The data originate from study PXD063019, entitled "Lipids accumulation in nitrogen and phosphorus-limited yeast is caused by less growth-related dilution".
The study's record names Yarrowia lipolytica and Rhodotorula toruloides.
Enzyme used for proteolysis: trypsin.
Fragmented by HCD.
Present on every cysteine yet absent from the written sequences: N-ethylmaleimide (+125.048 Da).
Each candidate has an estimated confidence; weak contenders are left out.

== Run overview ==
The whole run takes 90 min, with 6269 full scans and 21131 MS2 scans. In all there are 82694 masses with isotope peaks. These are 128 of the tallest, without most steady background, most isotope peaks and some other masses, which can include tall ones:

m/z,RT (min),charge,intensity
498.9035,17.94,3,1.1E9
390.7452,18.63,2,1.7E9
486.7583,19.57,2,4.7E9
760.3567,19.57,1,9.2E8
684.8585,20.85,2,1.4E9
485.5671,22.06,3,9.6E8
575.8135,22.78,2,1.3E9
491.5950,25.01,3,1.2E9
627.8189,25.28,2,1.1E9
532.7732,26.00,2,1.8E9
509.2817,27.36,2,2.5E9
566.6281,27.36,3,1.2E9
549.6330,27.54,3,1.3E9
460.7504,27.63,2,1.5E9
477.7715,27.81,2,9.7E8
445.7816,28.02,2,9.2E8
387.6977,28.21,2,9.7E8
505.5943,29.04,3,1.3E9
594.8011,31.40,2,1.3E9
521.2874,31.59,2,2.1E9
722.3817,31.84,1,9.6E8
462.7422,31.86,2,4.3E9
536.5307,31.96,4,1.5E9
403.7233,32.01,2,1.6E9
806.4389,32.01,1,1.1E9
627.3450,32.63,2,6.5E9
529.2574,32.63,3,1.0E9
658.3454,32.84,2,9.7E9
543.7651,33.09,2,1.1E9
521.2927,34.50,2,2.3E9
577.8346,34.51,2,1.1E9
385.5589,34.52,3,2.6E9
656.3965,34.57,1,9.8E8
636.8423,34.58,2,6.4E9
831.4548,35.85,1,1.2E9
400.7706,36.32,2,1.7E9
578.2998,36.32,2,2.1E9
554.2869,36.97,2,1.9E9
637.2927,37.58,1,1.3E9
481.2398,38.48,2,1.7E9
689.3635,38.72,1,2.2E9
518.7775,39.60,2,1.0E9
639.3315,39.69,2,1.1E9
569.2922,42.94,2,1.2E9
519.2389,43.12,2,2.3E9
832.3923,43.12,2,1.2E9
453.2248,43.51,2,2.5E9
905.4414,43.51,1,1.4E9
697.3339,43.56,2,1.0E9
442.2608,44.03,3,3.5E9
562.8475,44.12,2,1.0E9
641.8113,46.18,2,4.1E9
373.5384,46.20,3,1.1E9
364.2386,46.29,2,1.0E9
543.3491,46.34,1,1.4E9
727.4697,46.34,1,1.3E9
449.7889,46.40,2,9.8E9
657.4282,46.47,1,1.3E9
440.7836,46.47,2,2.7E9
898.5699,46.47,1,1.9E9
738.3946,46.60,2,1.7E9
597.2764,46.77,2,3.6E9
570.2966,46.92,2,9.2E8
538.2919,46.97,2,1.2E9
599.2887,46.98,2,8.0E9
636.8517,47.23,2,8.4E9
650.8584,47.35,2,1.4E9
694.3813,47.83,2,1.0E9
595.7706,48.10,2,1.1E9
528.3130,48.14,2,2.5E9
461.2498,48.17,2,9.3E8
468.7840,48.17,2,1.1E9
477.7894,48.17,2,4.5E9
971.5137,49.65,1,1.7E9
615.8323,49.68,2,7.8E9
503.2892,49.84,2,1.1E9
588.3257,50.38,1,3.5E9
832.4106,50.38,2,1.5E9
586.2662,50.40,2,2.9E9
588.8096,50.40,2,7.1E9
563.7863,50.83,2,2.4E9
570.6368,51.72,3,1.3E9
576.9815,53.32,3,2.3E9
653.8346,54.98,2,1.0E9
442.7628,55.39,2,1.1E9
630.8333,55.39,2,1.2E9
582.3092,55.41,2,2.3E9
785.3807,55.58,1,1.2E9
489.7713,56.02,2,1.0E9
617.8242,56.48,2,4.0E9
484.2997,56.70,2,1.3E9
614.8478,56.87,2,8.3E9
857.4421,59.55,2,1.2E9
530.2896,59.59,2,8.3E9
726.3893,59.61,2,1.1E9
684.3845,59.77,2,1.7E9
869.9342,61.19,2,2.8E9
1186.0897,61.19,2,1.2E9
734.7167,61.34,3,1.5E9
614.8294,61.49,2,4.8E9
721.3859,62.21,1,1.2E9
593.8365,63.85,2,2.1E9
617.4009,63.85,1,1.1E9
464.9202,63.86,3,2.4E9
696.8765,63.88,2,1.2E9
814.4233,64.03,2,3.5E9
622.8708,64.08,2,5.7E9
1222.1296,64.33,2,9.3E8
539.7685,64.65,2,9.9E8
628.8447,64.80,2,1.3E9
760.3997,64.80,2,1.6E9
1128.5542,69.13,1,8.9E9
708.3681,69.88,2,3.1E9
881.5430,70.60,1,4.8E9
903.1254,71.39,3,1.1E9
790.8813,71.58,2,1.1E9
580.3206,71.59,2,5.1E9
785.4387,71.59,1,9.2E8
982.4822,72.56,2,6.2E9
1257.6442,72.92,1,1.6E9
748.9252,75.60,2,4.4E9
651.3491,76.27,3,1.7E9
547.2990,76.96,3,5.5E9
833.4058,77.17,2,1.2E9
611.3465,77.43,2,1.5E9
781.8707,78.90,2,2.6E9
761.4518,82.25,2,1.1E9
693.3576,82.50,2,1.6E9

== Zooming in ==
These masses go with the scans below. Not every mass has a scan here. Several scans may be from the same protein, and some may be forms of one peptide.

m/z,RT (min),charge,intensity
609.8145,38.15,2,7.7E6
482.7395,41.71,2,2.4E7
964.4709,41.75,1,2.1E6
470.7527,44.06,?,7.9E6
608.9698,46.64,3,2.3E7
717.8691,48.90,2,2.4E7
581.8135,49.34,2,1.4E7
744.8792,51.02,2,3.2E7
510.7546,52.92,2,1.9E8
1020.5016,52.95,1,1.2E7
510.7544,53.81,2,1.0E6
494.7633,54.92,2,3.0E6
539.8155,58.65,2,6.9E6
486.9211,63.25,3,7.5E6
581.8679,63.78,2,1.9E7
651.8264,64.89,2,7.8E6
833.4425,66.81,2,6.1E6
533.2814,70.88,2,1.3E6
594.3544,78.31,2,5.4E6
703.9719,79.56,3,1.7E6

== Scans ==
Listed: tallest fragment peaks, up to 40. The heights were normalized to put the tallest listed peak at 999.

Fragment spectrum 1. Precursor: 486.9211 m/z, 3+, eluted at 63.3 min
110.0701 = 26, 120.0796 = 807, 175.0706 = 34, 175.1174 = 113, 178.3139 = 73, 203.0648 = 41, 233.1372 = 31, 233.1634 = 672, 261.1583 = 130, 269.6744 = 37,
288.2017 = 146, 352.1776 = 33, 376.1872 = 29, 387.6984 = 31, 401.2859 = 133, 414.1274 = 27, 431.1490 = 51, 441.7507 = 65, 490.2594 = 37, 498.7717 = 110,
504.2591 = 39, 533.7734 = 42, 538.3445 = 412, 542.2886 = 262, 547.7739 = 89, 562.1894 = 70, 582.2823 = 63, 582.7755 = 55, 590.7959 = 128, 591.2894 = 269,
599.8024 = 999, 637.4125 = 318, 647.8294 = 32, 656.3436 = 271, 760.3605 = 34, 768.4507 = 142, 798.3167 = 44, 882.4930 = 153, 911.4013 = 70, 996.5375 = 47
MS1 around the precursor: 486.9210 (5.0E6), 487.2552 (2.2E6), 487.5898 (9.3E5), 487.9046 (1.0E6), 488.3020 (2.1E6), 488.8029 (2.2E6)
Candidate sequences: {"FLDSNNMVHILR": 0.99}
From: Serine/threonine-protein phosphatase (Rt10032_c04g2076, A0A511KCG4)
Peak identities:
175.1174	y1
288.2017	y2
401.2859	y3
538.3445	y4
269.6744	y4^2
637.4125	y5
768.4507	y6
882.4930	y7
441.7507	y7^2
996.5375	y8
498.7717	y8^2
542.2886	y9^2
599.8024	y10^2
656.3436	y11^2
261.1583	b2
376.1872	b3
490.2594	y8-17^2
533.7734	y9-17^2
590.7959	y10-18^2
591.2894	y10-17^2
647.8294	y11-17^2
233.1634	a2
175.0706	int DS-28
203.0648	int DS
431.1490	int DSNN
110.0701	imm. H
120.0796	imm. F

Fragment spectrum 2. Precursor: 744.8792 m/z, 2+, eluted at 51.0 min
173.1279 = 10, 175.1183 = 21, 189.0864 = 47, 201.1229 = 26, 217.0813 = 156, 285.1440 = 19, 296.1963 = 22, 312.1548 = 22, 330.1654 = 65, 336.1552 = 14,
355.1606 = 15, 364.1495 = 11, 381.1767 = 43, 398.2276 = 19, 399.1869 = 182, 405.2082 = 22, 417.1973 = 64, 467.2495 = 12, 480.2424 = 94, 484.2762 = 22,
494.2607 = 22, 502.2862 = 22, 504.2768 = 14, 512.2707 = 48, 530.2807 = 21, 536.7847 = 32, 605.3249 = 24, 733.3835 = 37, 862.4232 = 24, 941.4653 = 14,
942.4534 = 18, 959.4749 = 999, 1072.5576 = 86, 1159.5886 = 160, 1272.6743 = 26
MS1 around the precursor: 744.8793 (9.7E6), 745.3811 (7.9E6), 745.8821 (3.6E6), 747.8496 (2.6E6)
Candidate sequences: {"SELSLPEQTVTER": 0.99}
From: Carboxymuconolactone decarboxylase-like domain-containing protein (FGENESH: predicted gene_17.30, A0A0K3CVI4)
Peak identities:
175.1183	y1
405.2082	y3
504.2768	y4
605.3249	y5
733.3835	y6
862.4232	y7
959.4749	y8
480.2424	y8^2
1072.5576	y9
536.7847	y9^2
1159.5886	y10
1272.6743	y11
217.0813	b2
330.1654	b3
417.1973	b4
530.2807	b5
941.4653	y8-18
942.4534	y8-17
312.1548	b3-18
399.1869	b4-18
512.2707	b5-18
189.0864	a2
502.2862	a5
173.1279	int LS-28
201.1229	int LS
355.1606	int PEQ

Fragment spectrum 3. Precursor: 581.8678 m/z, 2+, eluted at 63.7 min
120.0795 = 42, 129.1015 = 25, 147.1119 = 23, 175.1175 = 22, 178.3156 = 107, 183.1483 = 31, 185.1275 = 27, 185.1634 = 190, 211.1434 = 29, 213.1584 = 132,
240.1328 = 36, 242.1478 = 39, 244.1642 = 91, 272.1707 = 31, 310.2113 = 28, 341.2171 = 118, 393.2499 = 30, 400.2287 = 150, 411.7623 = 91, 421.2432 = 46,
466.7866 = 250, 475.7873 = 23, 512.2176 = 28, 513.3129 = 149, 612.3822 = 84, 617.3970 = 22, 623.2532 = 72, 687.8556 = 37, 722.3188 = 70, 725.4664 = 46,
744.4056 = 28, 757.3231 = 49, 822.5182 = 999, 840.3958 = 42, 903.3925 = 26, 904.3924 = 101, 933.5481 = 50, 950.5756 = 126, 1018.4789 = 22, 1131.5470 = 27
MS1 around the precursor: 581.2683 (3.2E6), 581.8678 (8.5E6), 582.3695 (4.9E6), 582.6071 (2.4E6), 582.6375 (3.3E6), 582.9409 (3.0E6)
Candidate sequences: {"VLQPLVLGPAR": 0.99}
From: RHTO0S17e03554g1_1 (RHTO0S_17e03554g, A0A061BMY3)
Peak identities:
175.1175	y1
400.2287	y4
513.3129	y5
612.3822	y6
725.4664	y7
822.5182	y8
411.7623	y8^2
950.5756	y9
475.7873	y9^2
213.1584	b2
341.2171	b3
933.5481	y9-17
421.2432	b4-17
185.1634	a2
183.1483	int PL-28
211.1434	int PL
242.1478	int LQ
310.2113	int PLV

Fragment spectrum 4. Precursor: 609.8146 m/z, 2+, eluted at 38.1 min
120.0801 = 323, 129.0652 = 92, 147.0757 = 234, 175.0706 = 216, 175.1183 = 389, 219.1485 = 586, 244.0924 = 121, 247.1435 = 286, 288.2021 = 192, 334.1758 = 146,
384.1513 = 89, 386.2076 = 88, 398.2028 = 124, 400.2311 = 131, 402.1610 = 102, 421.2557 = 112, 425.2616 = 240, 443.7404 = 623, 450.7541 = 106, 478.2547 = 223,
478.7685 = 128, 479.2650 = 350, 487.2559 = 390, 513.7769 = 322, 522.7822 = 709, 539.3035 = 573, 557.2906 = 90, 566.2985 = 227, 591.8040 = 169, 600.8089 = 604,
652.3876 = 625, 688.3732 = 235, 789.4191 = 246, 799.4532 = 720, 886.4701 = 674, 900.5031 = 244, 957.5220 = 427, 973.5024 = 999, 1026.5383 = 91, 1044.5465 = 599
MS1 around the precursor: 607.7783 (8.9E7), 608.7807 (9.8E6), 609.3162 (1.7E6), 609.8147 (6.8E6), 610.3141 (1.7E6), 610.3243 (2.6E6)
Candidate sequences: {"SSSGTFLNHIR": 0.99}
From: BY PROTMAP: gi|342319914|gb|EGU11859.1| Membrane protein [Rhodotorula glutinis ATCC 204091] (FGENESH: predicted gene_2.211, A0A0K3CDC5)
Peak identities:
175.1183	y1
288.2021	y2
425.2616	y3
539.3035	y4
652.3876	y5
799.4532	y6
400.2311	y6^2
900.5031	y7
450.7541	y7^2
957.5220	y8
479.2650	y8^2
1044.5465	y9
522.7822	y9^2
566.2985	y10^2
175.0706	b2
1026.5383	y9-18
513.7769	y9-18^2
557.2906	y10-18^2
244.0924	b3-18
402.1610	b5-18
147.0757	a2
600.8089	precursor-18^2
120.0801	imm. F

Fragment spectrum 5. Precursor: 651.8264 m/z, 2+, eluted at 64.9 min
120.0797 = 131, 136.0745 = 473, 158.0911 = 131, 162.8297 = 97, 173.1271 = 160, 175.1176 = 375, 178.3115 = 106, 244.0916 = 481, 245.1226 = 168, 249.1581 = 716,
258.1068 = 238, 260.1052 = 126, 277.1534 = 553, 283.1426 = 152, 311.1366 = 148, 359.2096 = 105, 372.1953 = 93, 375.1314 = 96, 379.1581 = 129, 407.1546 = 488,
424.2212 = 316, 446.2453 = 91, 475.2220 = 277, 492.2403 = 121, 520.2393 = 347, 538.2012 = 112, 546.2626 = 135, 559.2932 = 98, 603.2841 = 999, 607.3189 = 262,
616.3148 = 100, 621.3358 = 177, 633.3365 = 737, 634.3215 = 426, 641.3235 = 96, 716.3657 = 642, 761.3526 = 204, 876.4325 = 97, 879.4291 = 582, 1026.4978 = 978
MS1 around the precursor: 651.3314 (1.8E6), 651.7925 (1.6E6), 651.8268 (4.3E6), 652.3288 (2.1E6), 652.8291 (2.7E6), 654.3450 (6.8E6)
Candidate sequences: {"LYFYLGAGENR": 0.99}
From: BY PROTMAP: gi|342319914|gb|EGU11859.1| Membrane protein [Rhodotorula glutinis ATCC 204091] (FGENESH: predicted gene_2.211, A0A0K3CDC5)
Peak identities:
175.1176	y1
475.2220	y4
546.2626	y5
603.2841	y6
716.3657	y7
879.4291	y8
1026.4978	y9
277.1534	b2
424.2212	b3
158.0911	y1-17
249.1581	a2
244.0916	int EN
258.1068	int AGE
283.1426	int YF-28
311.1366	int YF
120.0797	imm. F
136.0745	imm. Y

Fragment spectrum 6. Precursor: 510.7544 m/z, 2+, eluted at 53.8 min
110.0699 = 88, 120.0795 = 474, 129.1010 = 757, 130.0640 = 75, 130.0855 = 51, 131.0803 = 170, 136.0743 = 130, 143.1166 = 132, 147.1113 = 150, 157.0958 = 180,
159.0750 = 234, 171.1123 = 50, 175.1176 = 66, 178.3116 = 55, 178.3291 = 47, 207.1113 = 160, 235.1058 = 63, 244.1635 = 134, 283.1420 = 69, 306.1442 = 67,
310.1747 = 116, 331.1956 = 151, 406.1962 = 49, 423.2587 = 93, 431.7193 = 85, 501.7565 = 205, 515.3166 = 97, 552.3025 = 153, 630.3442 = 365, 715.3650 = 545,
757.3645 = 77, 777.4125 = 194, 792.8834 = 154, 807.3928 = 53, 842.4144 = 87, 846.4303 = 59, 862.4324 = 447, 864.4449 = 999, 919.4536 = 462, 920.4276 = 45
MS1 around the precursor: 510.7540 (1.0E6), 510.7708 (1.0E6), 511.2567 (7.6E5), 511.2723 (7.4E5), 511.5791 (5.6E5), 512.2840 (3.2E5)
Candidate sequences: {"TGFYELYK": 0.99}
From: Peptidase S9, prolyl oligopeptidase (FGENESH: predicted gene_3.39, A0A0K3CAQ3)
Peak identities:
147.1113	y1
310.1747	y2
423.2587	y3
552.3025	y4
715.3650	y5
862.4324	y6
431.7193	y6^2
919.4536	y7
159.0750	b2
306.1442	b3
129.1010	y1-18
130.0855	y1-17
131.0803	a2
406.1962	int YEL
120.0795	imm. F
136.0743	imm. Y
Likely co-fragmented peptide: GVSFDALSPK, 2+, precursor 510.77. Ions: b2 157.0958, y2 244.1635, y3 331.1956, y5 515.3166, y6 630.3442, y7 777.4125, y8 864.4449

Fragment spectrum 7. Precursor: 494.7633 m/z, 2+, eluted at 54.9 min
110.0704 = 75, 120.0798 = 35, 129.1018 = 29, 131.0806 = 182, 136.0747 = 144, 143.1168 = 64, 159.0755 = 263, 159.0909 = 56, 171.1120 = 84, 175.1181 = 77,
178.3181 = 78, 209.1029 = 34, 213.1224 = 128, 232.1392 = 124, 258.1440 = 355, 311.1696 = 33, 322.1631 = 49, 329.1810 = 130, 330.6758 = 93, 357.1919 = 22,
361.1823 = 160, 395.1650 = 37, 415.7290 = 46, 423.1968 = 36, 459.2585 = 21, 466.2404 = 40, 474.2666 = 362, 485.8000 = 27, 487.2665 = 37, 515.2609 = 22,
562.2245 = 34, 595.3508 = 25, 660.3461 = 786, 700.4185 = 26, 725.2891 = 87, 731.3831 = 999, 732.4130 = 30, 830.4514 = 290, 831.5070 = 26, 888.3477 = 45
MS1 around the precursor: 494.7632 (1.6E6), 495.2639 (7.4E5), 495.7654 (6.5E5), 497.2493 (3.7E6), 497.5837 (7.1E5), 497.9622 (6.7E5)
Candidate sequences: {"SAVAWLEGR": 0.99}
From: Peptidase S9, prolyl oligopeptidase (FGENESH: predicted gene_3.39, A0A0K3CAQ3)
Peak identities:
175.1181	y1
232.1392	y2
361.1823	y3
474.2666	y4
660.3461	y5
330.6758	y5^2
731.3831	y6
830.4514	y7
415.7290	y7^2
159.0755	b2
258.1440	b3
329.1810	b4
515.2609	b5
322.1631	y5-17^2
357.1919	y6-18^2
311.1696	b4-18
131.0806	a2
487.2665	a5
143.1168	int AV-28
171.1120	int AV
159.0909	imm. W

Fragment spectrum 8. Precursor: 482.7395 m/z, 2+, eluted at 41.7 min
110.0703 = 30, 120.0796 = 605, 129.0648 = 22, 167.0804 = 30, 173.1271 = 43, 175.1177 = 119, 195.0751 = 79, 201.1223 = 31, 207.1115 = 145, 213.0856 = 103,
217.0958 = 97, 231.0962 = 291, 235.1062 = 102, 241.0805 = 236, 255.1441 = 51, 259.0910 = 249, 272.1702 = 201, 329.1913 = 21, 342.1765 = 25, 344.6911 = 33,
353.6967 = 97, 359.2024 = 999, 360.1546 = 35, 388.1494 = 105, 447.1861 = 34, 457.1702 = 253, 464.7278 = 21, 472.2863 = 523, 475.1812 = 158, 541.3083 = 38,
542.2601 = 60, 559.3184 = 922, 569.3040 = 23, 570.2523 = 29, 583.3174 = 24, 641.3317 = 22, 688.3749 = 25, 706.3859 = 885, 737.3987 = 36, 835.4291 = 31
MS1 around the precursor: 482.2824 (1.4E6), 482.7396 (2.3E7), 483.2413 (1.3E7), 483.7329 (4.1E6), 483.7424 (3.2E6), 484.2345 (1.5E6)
Candidate sequences: {"EEFSISPR": 0.99}
From: Serine/threonine-protein phosphatase (Rt10032_c04g2076, A0A511KCG4)
Peak identities:
175.1177	y1
272.1702	y2
359.2024	y3
472.2863	y4
559.3184	y5
706.3859	y6
353.6967	y6^2
835.4291	y7
259.0910	b2
255.1441	y2-17
342.1765	y3-17
541.3083	y5-18
688.3749	y6-18
344.6911	y6-18^2
241.0805	b2-18
388.1494	b3-18
475.1812	b4-18
231.0962	a2
173.1271	int SI-28
201.1223	int SI
207.1115	int FS-28
217.0958	int FS-18
235.1062	int FS
120.0796	imm. F

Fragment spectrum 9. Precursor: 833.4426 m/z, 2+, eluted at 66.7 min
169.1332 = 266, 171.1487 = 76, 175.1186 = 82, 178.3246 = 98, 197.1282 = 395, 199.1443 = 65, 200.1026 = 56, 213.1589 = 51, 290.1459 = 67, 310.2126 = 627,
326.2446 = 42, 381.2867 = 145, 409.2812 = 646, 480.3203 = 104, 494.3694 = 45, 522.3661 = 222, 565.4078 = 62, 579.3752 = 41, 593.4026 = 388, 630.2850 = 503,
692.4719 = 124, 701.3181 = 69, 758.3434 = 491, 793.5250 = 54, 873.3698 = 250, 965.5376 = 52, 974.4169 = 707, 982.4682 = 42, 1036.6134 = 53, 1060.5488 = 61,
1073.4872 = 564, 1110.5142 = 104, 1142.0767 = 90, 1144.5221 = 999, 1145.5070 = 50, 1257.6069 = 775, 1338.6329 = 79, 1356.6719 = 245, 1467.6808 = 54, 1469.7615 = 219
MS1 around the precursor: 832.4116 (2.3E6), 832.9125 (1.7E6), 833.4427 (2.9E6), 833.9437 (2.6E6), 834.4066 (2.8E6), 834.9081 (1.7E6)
Candidate sequences: {"PVLVIAVTDGAPGGEDR": 0.99}
From: RHTO0S17e03554g1_1 (RHTO0S_17e03554g, A0A061BMY3)
Peak identities:
175.1186	y1
290.1459	y2
630.2850	y6
701.3181	y7
758.3434	y8
873.3698	y9
974.4169	y10
1073.4872	y11
1144.5221	y12
1257.6069	y13
1356.6719	y14
1469.7615	y15
197.1282	b2
310.2126	b3
409.2812	b4
522.3661	b5
593.4026	b6
692.4719	b7
793.5250	b8
1036.6134	b11
169.1332	a2
381.2867	a4
494.3694	a5
565.4078	a6
213.1589	int VL
326.2446	int LVI

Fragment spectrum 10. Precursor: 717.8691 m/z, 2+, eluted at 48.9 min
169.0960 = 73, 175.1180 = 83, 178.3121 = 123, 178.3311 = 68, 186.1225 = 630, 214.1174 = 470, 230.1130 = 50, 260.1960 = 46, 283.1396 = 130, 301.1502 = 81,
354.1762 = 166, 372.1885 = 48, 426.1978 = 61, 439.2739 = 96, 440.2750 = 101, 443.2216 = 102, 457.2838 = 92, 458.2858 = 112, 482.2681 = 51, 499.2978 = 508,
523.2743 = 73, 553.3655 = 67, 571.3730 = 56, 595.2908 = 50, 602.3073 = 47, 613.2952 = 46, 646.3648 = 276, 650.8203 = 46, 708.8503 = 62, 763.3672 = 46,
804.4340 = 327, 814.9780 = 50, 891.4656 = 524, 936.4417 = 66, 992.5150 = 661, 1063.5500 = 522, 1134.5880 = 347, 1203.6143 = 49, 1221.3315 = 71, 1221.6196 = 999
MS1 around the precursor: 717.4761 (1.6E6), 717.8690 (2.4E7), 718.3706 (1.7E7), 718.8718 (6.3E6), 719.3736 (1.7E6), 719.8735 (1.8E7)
Candidate sequences: {"NVSAATSSAFPLNR": 0.99}
From: Cell wall surface anchor family protein (AAT19DRAFT_15075, A0A2T0A9R3)
Peak identities:
175.1180	y1
499.2978	y4
646.3648	y5
804.4340	y7
891.4656	y8
992.5150	y9
1063.5500	y10
1134.5880	y11
1221.6196	y12
214.1174	b2
301.1502	b3
372.1885	b4
443.2216	b5
936.4417	b10
482.2681	y4-17
523.2743	y10-18^2
1203.6143	y12-18
602.3073	y12-18^2
283.1396	b3-18
354.1762	b4-18
426.1978	b5-17
613.2952	b7-18
186.1225	a2
230.1130	int SAA

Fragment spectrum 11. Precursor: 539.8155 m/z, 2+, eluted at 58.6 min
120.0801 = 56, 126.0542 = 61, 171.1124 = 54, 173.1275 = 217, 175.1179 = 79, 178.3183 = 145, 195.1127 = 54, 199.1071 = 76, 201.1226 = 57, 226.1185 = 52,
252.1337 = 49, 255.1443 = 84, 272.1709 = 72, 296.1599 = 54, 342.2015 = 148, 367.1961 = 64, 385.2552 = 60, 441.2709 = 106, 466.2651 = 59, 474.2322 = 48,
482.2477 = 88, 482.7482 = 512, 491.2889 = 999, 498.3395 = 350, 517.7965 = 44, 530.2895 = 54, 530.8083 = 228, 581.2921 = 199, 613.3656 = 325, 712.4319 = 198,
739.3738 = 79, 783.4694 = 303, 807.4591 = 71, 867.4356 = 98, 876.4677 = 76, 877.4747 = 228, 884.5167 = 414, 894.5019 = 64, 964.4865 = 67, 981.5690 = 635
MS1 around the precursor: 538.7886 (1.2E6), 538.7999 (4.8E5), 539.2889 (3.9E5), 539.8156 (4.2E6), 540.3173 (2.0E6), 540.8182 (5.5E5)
Candidate sequences: {"PPTAVDILPR": 0.99}
From: BY PROTMAP: gi|342319914|gb|EGU11859.1| Membrane protein [Rhodotorula glutinis ATCC 204091] (FGENESH: predicted gene_2.211, A0A0K3CDC5)
Peak identities:
175.1179	y1
272.1709	y2
385.2552	y3
498.3395	y4
613.3656	y5
712.4319	y6
783.4694	y7
884.5167	y8
981.5690	y9
491.2889	y9^2
195.1127	b2
296.1599	b3
367.1961	b4
466.2651	b5
581.2921	b6
807.4591	b8
255.1443	y2-17
530.8083	precursor-18^2
171.1124	int AV
199.1071	int PT
342.2015	int DIL
441.2709	int VDIL

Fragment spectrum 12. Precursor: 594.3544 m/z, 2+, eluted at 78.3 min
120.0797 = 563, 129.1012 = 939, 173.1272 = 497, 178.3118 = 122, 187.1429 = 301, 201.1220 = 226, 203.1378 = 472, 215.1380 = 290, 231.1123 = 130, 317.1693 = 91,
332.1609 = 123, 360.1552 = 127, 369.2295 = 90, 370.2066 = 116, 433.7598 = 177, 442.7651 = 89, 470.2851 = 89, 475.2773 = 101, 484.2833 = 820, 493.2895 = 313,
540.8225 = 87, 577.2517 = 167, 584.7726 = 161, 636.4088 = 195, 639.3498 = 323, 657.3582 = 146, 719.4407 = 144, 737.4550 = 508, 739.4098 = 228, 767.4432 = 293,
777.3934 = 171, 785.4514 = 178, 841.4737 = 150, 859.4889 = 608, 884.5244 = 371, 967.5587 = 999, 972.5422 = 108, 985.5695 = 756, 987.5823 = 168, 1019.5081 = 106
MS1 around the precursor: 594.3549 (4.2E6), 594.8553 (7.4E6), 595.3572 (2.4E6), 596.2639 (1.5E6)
Candidate sequences: {"SLKPPLTFTLA": 0.99}
From: Ubiquitin-like domain-containing protein (FGENESH: predicted gene_18.84, A0A0K3CS56)
Peak identities:
203.1378	y2
859.4889	y8
987.5823	y9
201.1220	b2
636.4088	b6
737.4550	b7
369.2295	b7^2
884.5244	b8
442.7651	b8^2
985.5695	b9
493.2895	b9^2
841.4737	y8-18
719.4407	b7-18
433.7598	b8-18^2
967.5587	b9-18
484.2833	b9-18^2
540.8225	b10-18^2
173.1272	a2
187.1429	int LT-28
215.1380	int LT
657.3582	int PPLTFT
120.0797	imm. F

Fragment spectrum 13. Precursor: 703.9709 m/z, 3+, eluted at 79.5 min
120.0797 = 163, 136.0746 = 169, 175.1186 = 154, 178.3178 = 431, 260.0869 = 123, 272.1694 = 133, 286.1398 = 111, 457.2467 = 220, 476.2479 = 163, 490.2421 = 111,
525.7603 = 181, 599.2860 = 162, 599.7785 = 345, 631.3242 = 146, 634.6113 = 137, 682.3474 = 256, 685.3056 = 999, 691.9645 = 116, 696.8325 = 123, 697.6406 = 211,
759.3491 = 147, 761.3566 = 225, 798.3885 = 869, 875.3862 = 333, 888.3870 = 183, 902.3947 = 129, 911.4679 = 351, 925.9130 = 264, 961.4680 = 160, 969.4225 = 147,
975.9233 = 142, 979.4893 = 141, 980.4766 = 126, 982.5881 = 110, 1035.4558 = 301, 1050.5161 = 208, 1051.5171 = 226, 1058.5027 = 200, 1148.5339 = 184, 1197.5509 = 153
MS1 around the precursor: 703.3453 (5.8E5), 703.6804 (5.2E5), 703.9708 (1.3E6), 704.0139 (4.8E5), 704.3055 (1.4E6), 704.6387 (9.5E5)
Candidate sequences: {"N[Deamidated]GSTCEMILFEGEGHGFR": 0.90}
From: Peptidase S9, prolyl oligopeptidase (FGENESH: predicted gene_3.39, A0A0K3CAQ3)
Peak identities:
175.1186	y1
759.3491	y7
888.3870	y8
1035.4558	y9
1148.5339	y10
631.3242	y11^2
696.8325	y12^2
761.3566	y13^2
875.3862	y14^2
925.9130	y15^2
969.4225	y16^2
260.0869	b3
685.3056	y6-17
120.0797	imm. F

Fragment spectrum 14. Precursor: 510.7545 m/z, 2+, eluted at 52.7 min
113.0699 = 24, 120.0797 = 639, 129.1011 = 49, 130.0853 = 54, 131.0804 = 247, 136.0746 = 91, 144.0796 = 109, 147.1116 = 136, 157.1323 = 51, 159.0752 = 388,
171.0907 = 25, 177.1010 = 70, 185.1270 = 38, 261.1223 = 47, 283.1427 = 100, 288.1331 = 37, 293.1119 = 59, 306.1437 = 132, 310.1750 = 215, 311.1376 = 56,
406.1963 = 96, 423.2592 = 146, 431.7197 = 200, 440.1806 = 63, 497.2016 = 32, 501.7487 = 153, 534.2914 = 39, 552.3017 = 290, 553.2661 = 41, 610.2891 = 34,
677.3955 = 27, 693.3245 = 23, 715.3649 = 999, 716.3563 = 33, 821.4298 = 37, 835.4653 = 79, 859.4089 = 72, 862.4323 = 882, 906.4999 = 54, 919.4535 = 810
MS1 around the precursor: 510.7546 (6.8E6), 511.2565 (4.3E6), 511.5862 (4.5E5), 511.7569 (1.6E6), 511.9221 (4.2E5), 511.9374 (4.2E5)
Same precursor as scan 6. Shared peaks include that scan's y1, y2, y3, y4, y5, y6, y6^2 and y7.
Candidate sequences: {"TGFYELYK": 0.99}
From: Peptidase S9, prolyl oligopeptidase (FGENESH: predicted gene_3.39, A0A0K3CAQ3)
Peak identities:
147.1116	y1
310.1750	y2
423.2592	y3
552.3017	y4
715.3649	y5
862.4323	y6
431.7197	y6^2
919.4535	y7
159.0752	b2
306.1437	b3
129.1011	y1-18
130.0853	y1-17
534.2914	y4-18
288.1331	b3-18
693.3245	b6-18
131.0804	a2
501.7487	precursor-18^2
283.1427	int FY-28
293.1119	int YE
311.1376	int FY
406.1963	int YEL
440.1806	int FYE
497.2016	int GFYE
553.2661	int FYEL
120.0797	imm. F
136.0746	imm. Y

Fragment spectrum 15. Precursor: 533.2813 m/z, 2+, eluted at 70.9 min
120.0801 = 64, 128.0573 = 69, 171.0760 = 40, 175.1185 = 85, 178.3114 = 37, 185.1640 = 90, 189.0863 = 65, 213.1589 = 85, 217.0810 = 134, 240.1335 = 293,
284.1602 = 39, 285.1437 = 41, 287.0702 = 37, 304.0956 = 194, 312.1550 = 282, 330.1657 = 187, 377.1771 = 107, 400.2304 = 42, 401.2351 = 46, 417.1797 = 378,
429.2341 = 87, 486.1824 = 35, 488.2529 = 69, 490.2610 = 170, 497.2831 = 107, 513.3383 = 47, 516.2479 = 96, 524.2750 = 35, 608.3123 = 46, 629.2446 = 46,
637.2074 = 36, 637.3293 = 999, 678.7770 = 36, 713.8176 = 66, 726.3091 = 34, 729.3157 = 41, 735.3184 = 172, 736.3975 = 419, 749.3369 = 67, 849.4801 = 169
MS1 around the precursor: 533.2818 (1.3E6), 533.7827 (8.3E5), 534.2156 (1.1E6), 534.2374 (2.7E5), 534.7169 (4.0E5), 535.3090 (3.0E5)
Candidate sequences: {"DTLVFLSDR": 0.99}
From: Peptidase S9, prolyl oligopeptidase (FGENESH: predicted gene_3.39, A0A0K3CAQ3)
Peak identities:
175.1185	y1
377.1771	y3
490.2610	y4
637.3293	y5
736.3975	y6
849.4801	y7
217.0810	b2
330.1657	b3
429.2341	b4
312.1550	b3-18
189.0863	a2
524.2750	precursor-18^2
185.1640	int LV-28
213.1589	int LV
120.0801	imm. F

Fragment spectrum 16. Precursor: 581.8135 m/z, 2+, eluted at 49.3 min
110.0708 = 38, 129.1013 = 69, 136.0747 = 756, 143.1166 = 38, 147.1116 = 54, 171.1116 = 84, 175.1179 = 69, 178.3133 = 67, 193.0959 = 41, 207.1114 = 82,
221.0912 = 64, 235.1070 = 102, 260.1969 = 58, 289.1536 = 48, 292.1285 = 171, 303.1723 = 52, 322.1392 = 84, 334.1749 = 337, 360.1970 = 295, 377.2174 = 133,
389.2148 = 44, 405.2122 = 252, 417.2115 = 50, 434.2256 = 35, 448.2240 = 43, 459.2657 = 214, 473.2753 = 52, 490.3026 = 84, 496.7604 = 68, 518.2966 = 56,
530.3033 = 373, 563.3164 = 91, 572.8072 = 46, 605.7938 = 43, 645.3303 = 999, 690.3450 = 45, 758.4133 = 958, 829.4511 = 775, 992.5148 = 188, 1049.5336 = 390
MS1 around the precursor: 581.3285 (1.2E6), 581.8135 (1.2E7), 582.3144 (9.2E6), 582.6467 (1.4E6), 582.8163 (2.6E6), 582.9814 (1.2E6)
Candidate sequences: {"LGYALDAVGQR": 0.99}
From: Exocyst complex component Sec8 (FGENESH: predicted gene_5.534, A0A0K3CDX6)
Peak identities:
175.1179	y1
360.1970	y3
459.2657	y4
530.3033	y5
645.3303	y6
758.4133	y7
829.4511	y8
992.5148	y9
496.7604	y9^2
1049.5336	y10
171.1116	b2
334.1749	b3
405.2122	b4
518.2966	b5
143.1166	a2
377.2174	a4
490.3026	a5
572.8072	precursor-18^2
193.0959	int GY-28
207.1114	int YA-28
221.0912	int GY
235.1070	int YA
292.1285	int GYA
136.0747	imm. Y

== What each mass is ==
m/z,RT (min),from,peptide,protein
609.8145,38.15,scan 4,SSSGTFLNHIR,BY PROTMAP: gi|342319914|gb|EGU11859.1| Membrane protein [Rhodotorula glutinis ATCC 204091] (A0A0K3CDC5)
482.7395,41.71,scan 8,EEFSISPR,Serine/threonine-protein phosphatase (A0A511KCG4)
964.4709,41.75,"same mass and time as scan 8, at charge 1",EEFSISPR,Serine/threonine-protein phosphatase (A0A511KCG4)
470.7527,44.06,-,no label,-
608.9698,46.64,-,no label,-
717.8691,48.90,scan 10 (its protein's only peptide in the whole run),NVSAATSSAFPLNR,Cell wall surface anchor family protein (A0A2T0A9R3) (rests on one peptide)
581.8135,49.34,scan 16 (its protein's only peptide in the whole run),LGYALDAVGQR,Exocyst complex component Sec8 (A0A0K3CDX6) (rests on one peptide)
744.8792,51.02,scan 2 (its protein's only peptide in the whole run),SELSLPEQTVTER,Carboxymuconolactone decarboxylase-like domain-containing protein (A0A0K3CVI4) (rests on one peptide)
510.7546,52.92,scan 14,TGFYELYK,"Peptidase S9, prolyl oligopeptidase (A0A0K3CAQ3)"
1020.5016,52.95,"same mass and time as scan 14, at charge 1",TGFYELYK,"Peptidase S9, prolyl oligopeptidase (A0A0K3CAQ3)"
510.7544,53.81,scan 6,TGFYELYK,"Peptidase S9, prolyl oligopeptidase (A0A0K3CAQ3)"
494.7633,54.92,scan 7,SAVAWLEGR,"Peptidase S9, prolyl oligopeptidase (A0A0K3CAQ3)"
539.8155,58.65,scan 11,PPTAVDILPR,BY PROTMAP: gi|342319914|gb|EGU11859.1| Membrane protein [Rhodotorula glutinis ATCC 204091] (A0A0K3CDC5)
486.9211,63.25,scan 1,FLDSNNMVHILR,Serine/threonine-protein phosphatase (A0A511KCG4)
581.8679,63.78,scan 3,VLQPLVLGPAR,RHTO0S17e03554g1_1 (A0A061BMY3)
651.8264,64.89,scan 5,LYFYLGAGENR,BY PROTMAP: gi|342319914|gb|EGU11859.1| Membrane protein [Rhodotorula glutinis ATCC 204091] (A0A0K3CDC5)
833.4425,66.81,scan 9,PVLVIAVTDGAPGGEDR,RHTO0S17e03554g1_1 (A0A061BMY3)
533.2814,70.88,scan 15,DTLVFLSDR,"Peptidase S9, prolyl oligopeptidase (A0A0K3CAQ3)"
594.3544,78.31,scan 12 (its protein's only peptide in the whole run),SLKPPLTFTLA,Ubiquitin-like domain-containing protein (A0A0K3CS56) (rests on one peptide)
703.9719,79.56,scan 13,N[Deamidated]GSTCEMILFEGEGHGFR,"Peptidase S9, prolyl oligopeptidase (A0A0K3CAQ3)"

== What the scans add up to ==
- Scans 1 and 8: 2 peptides of Serine/threonine-protein phosphatase (Rt10032_c04g2076, A0A511KCG4). These scans cover residues 222-229 and 243-254 of its 333 residues.
- Scans 3 and 9: 2 peptides of RHTO0S17e03554g1_1 (RHTO0S_17e03554g, A0A061BMY3). These scans cover residues 312-322 and 329-345 of its 443 residues.
- Scans 4, 5 and 11: 3 peptides of BY PROTMAP: gi|342319914|gb|EGU11859.1| Membrane protein [Rhodotorula glutinis ATCC 204091] (FGENESH: predicted gene_2.211, A0A0K3CDC5). These scans cover residues 20-30, 218-227 and 552-562 of its 1070 residues.
- Scans 6, 7, 13, 14 and 15: 4 peptides of Peptidase S9, prolyl oligopeptidase (FGENESH: predicted gene_3.39, A0A0K3CAQ3). These scans cover residues 38-46, 261-277 and 611-628 of its 654 residues.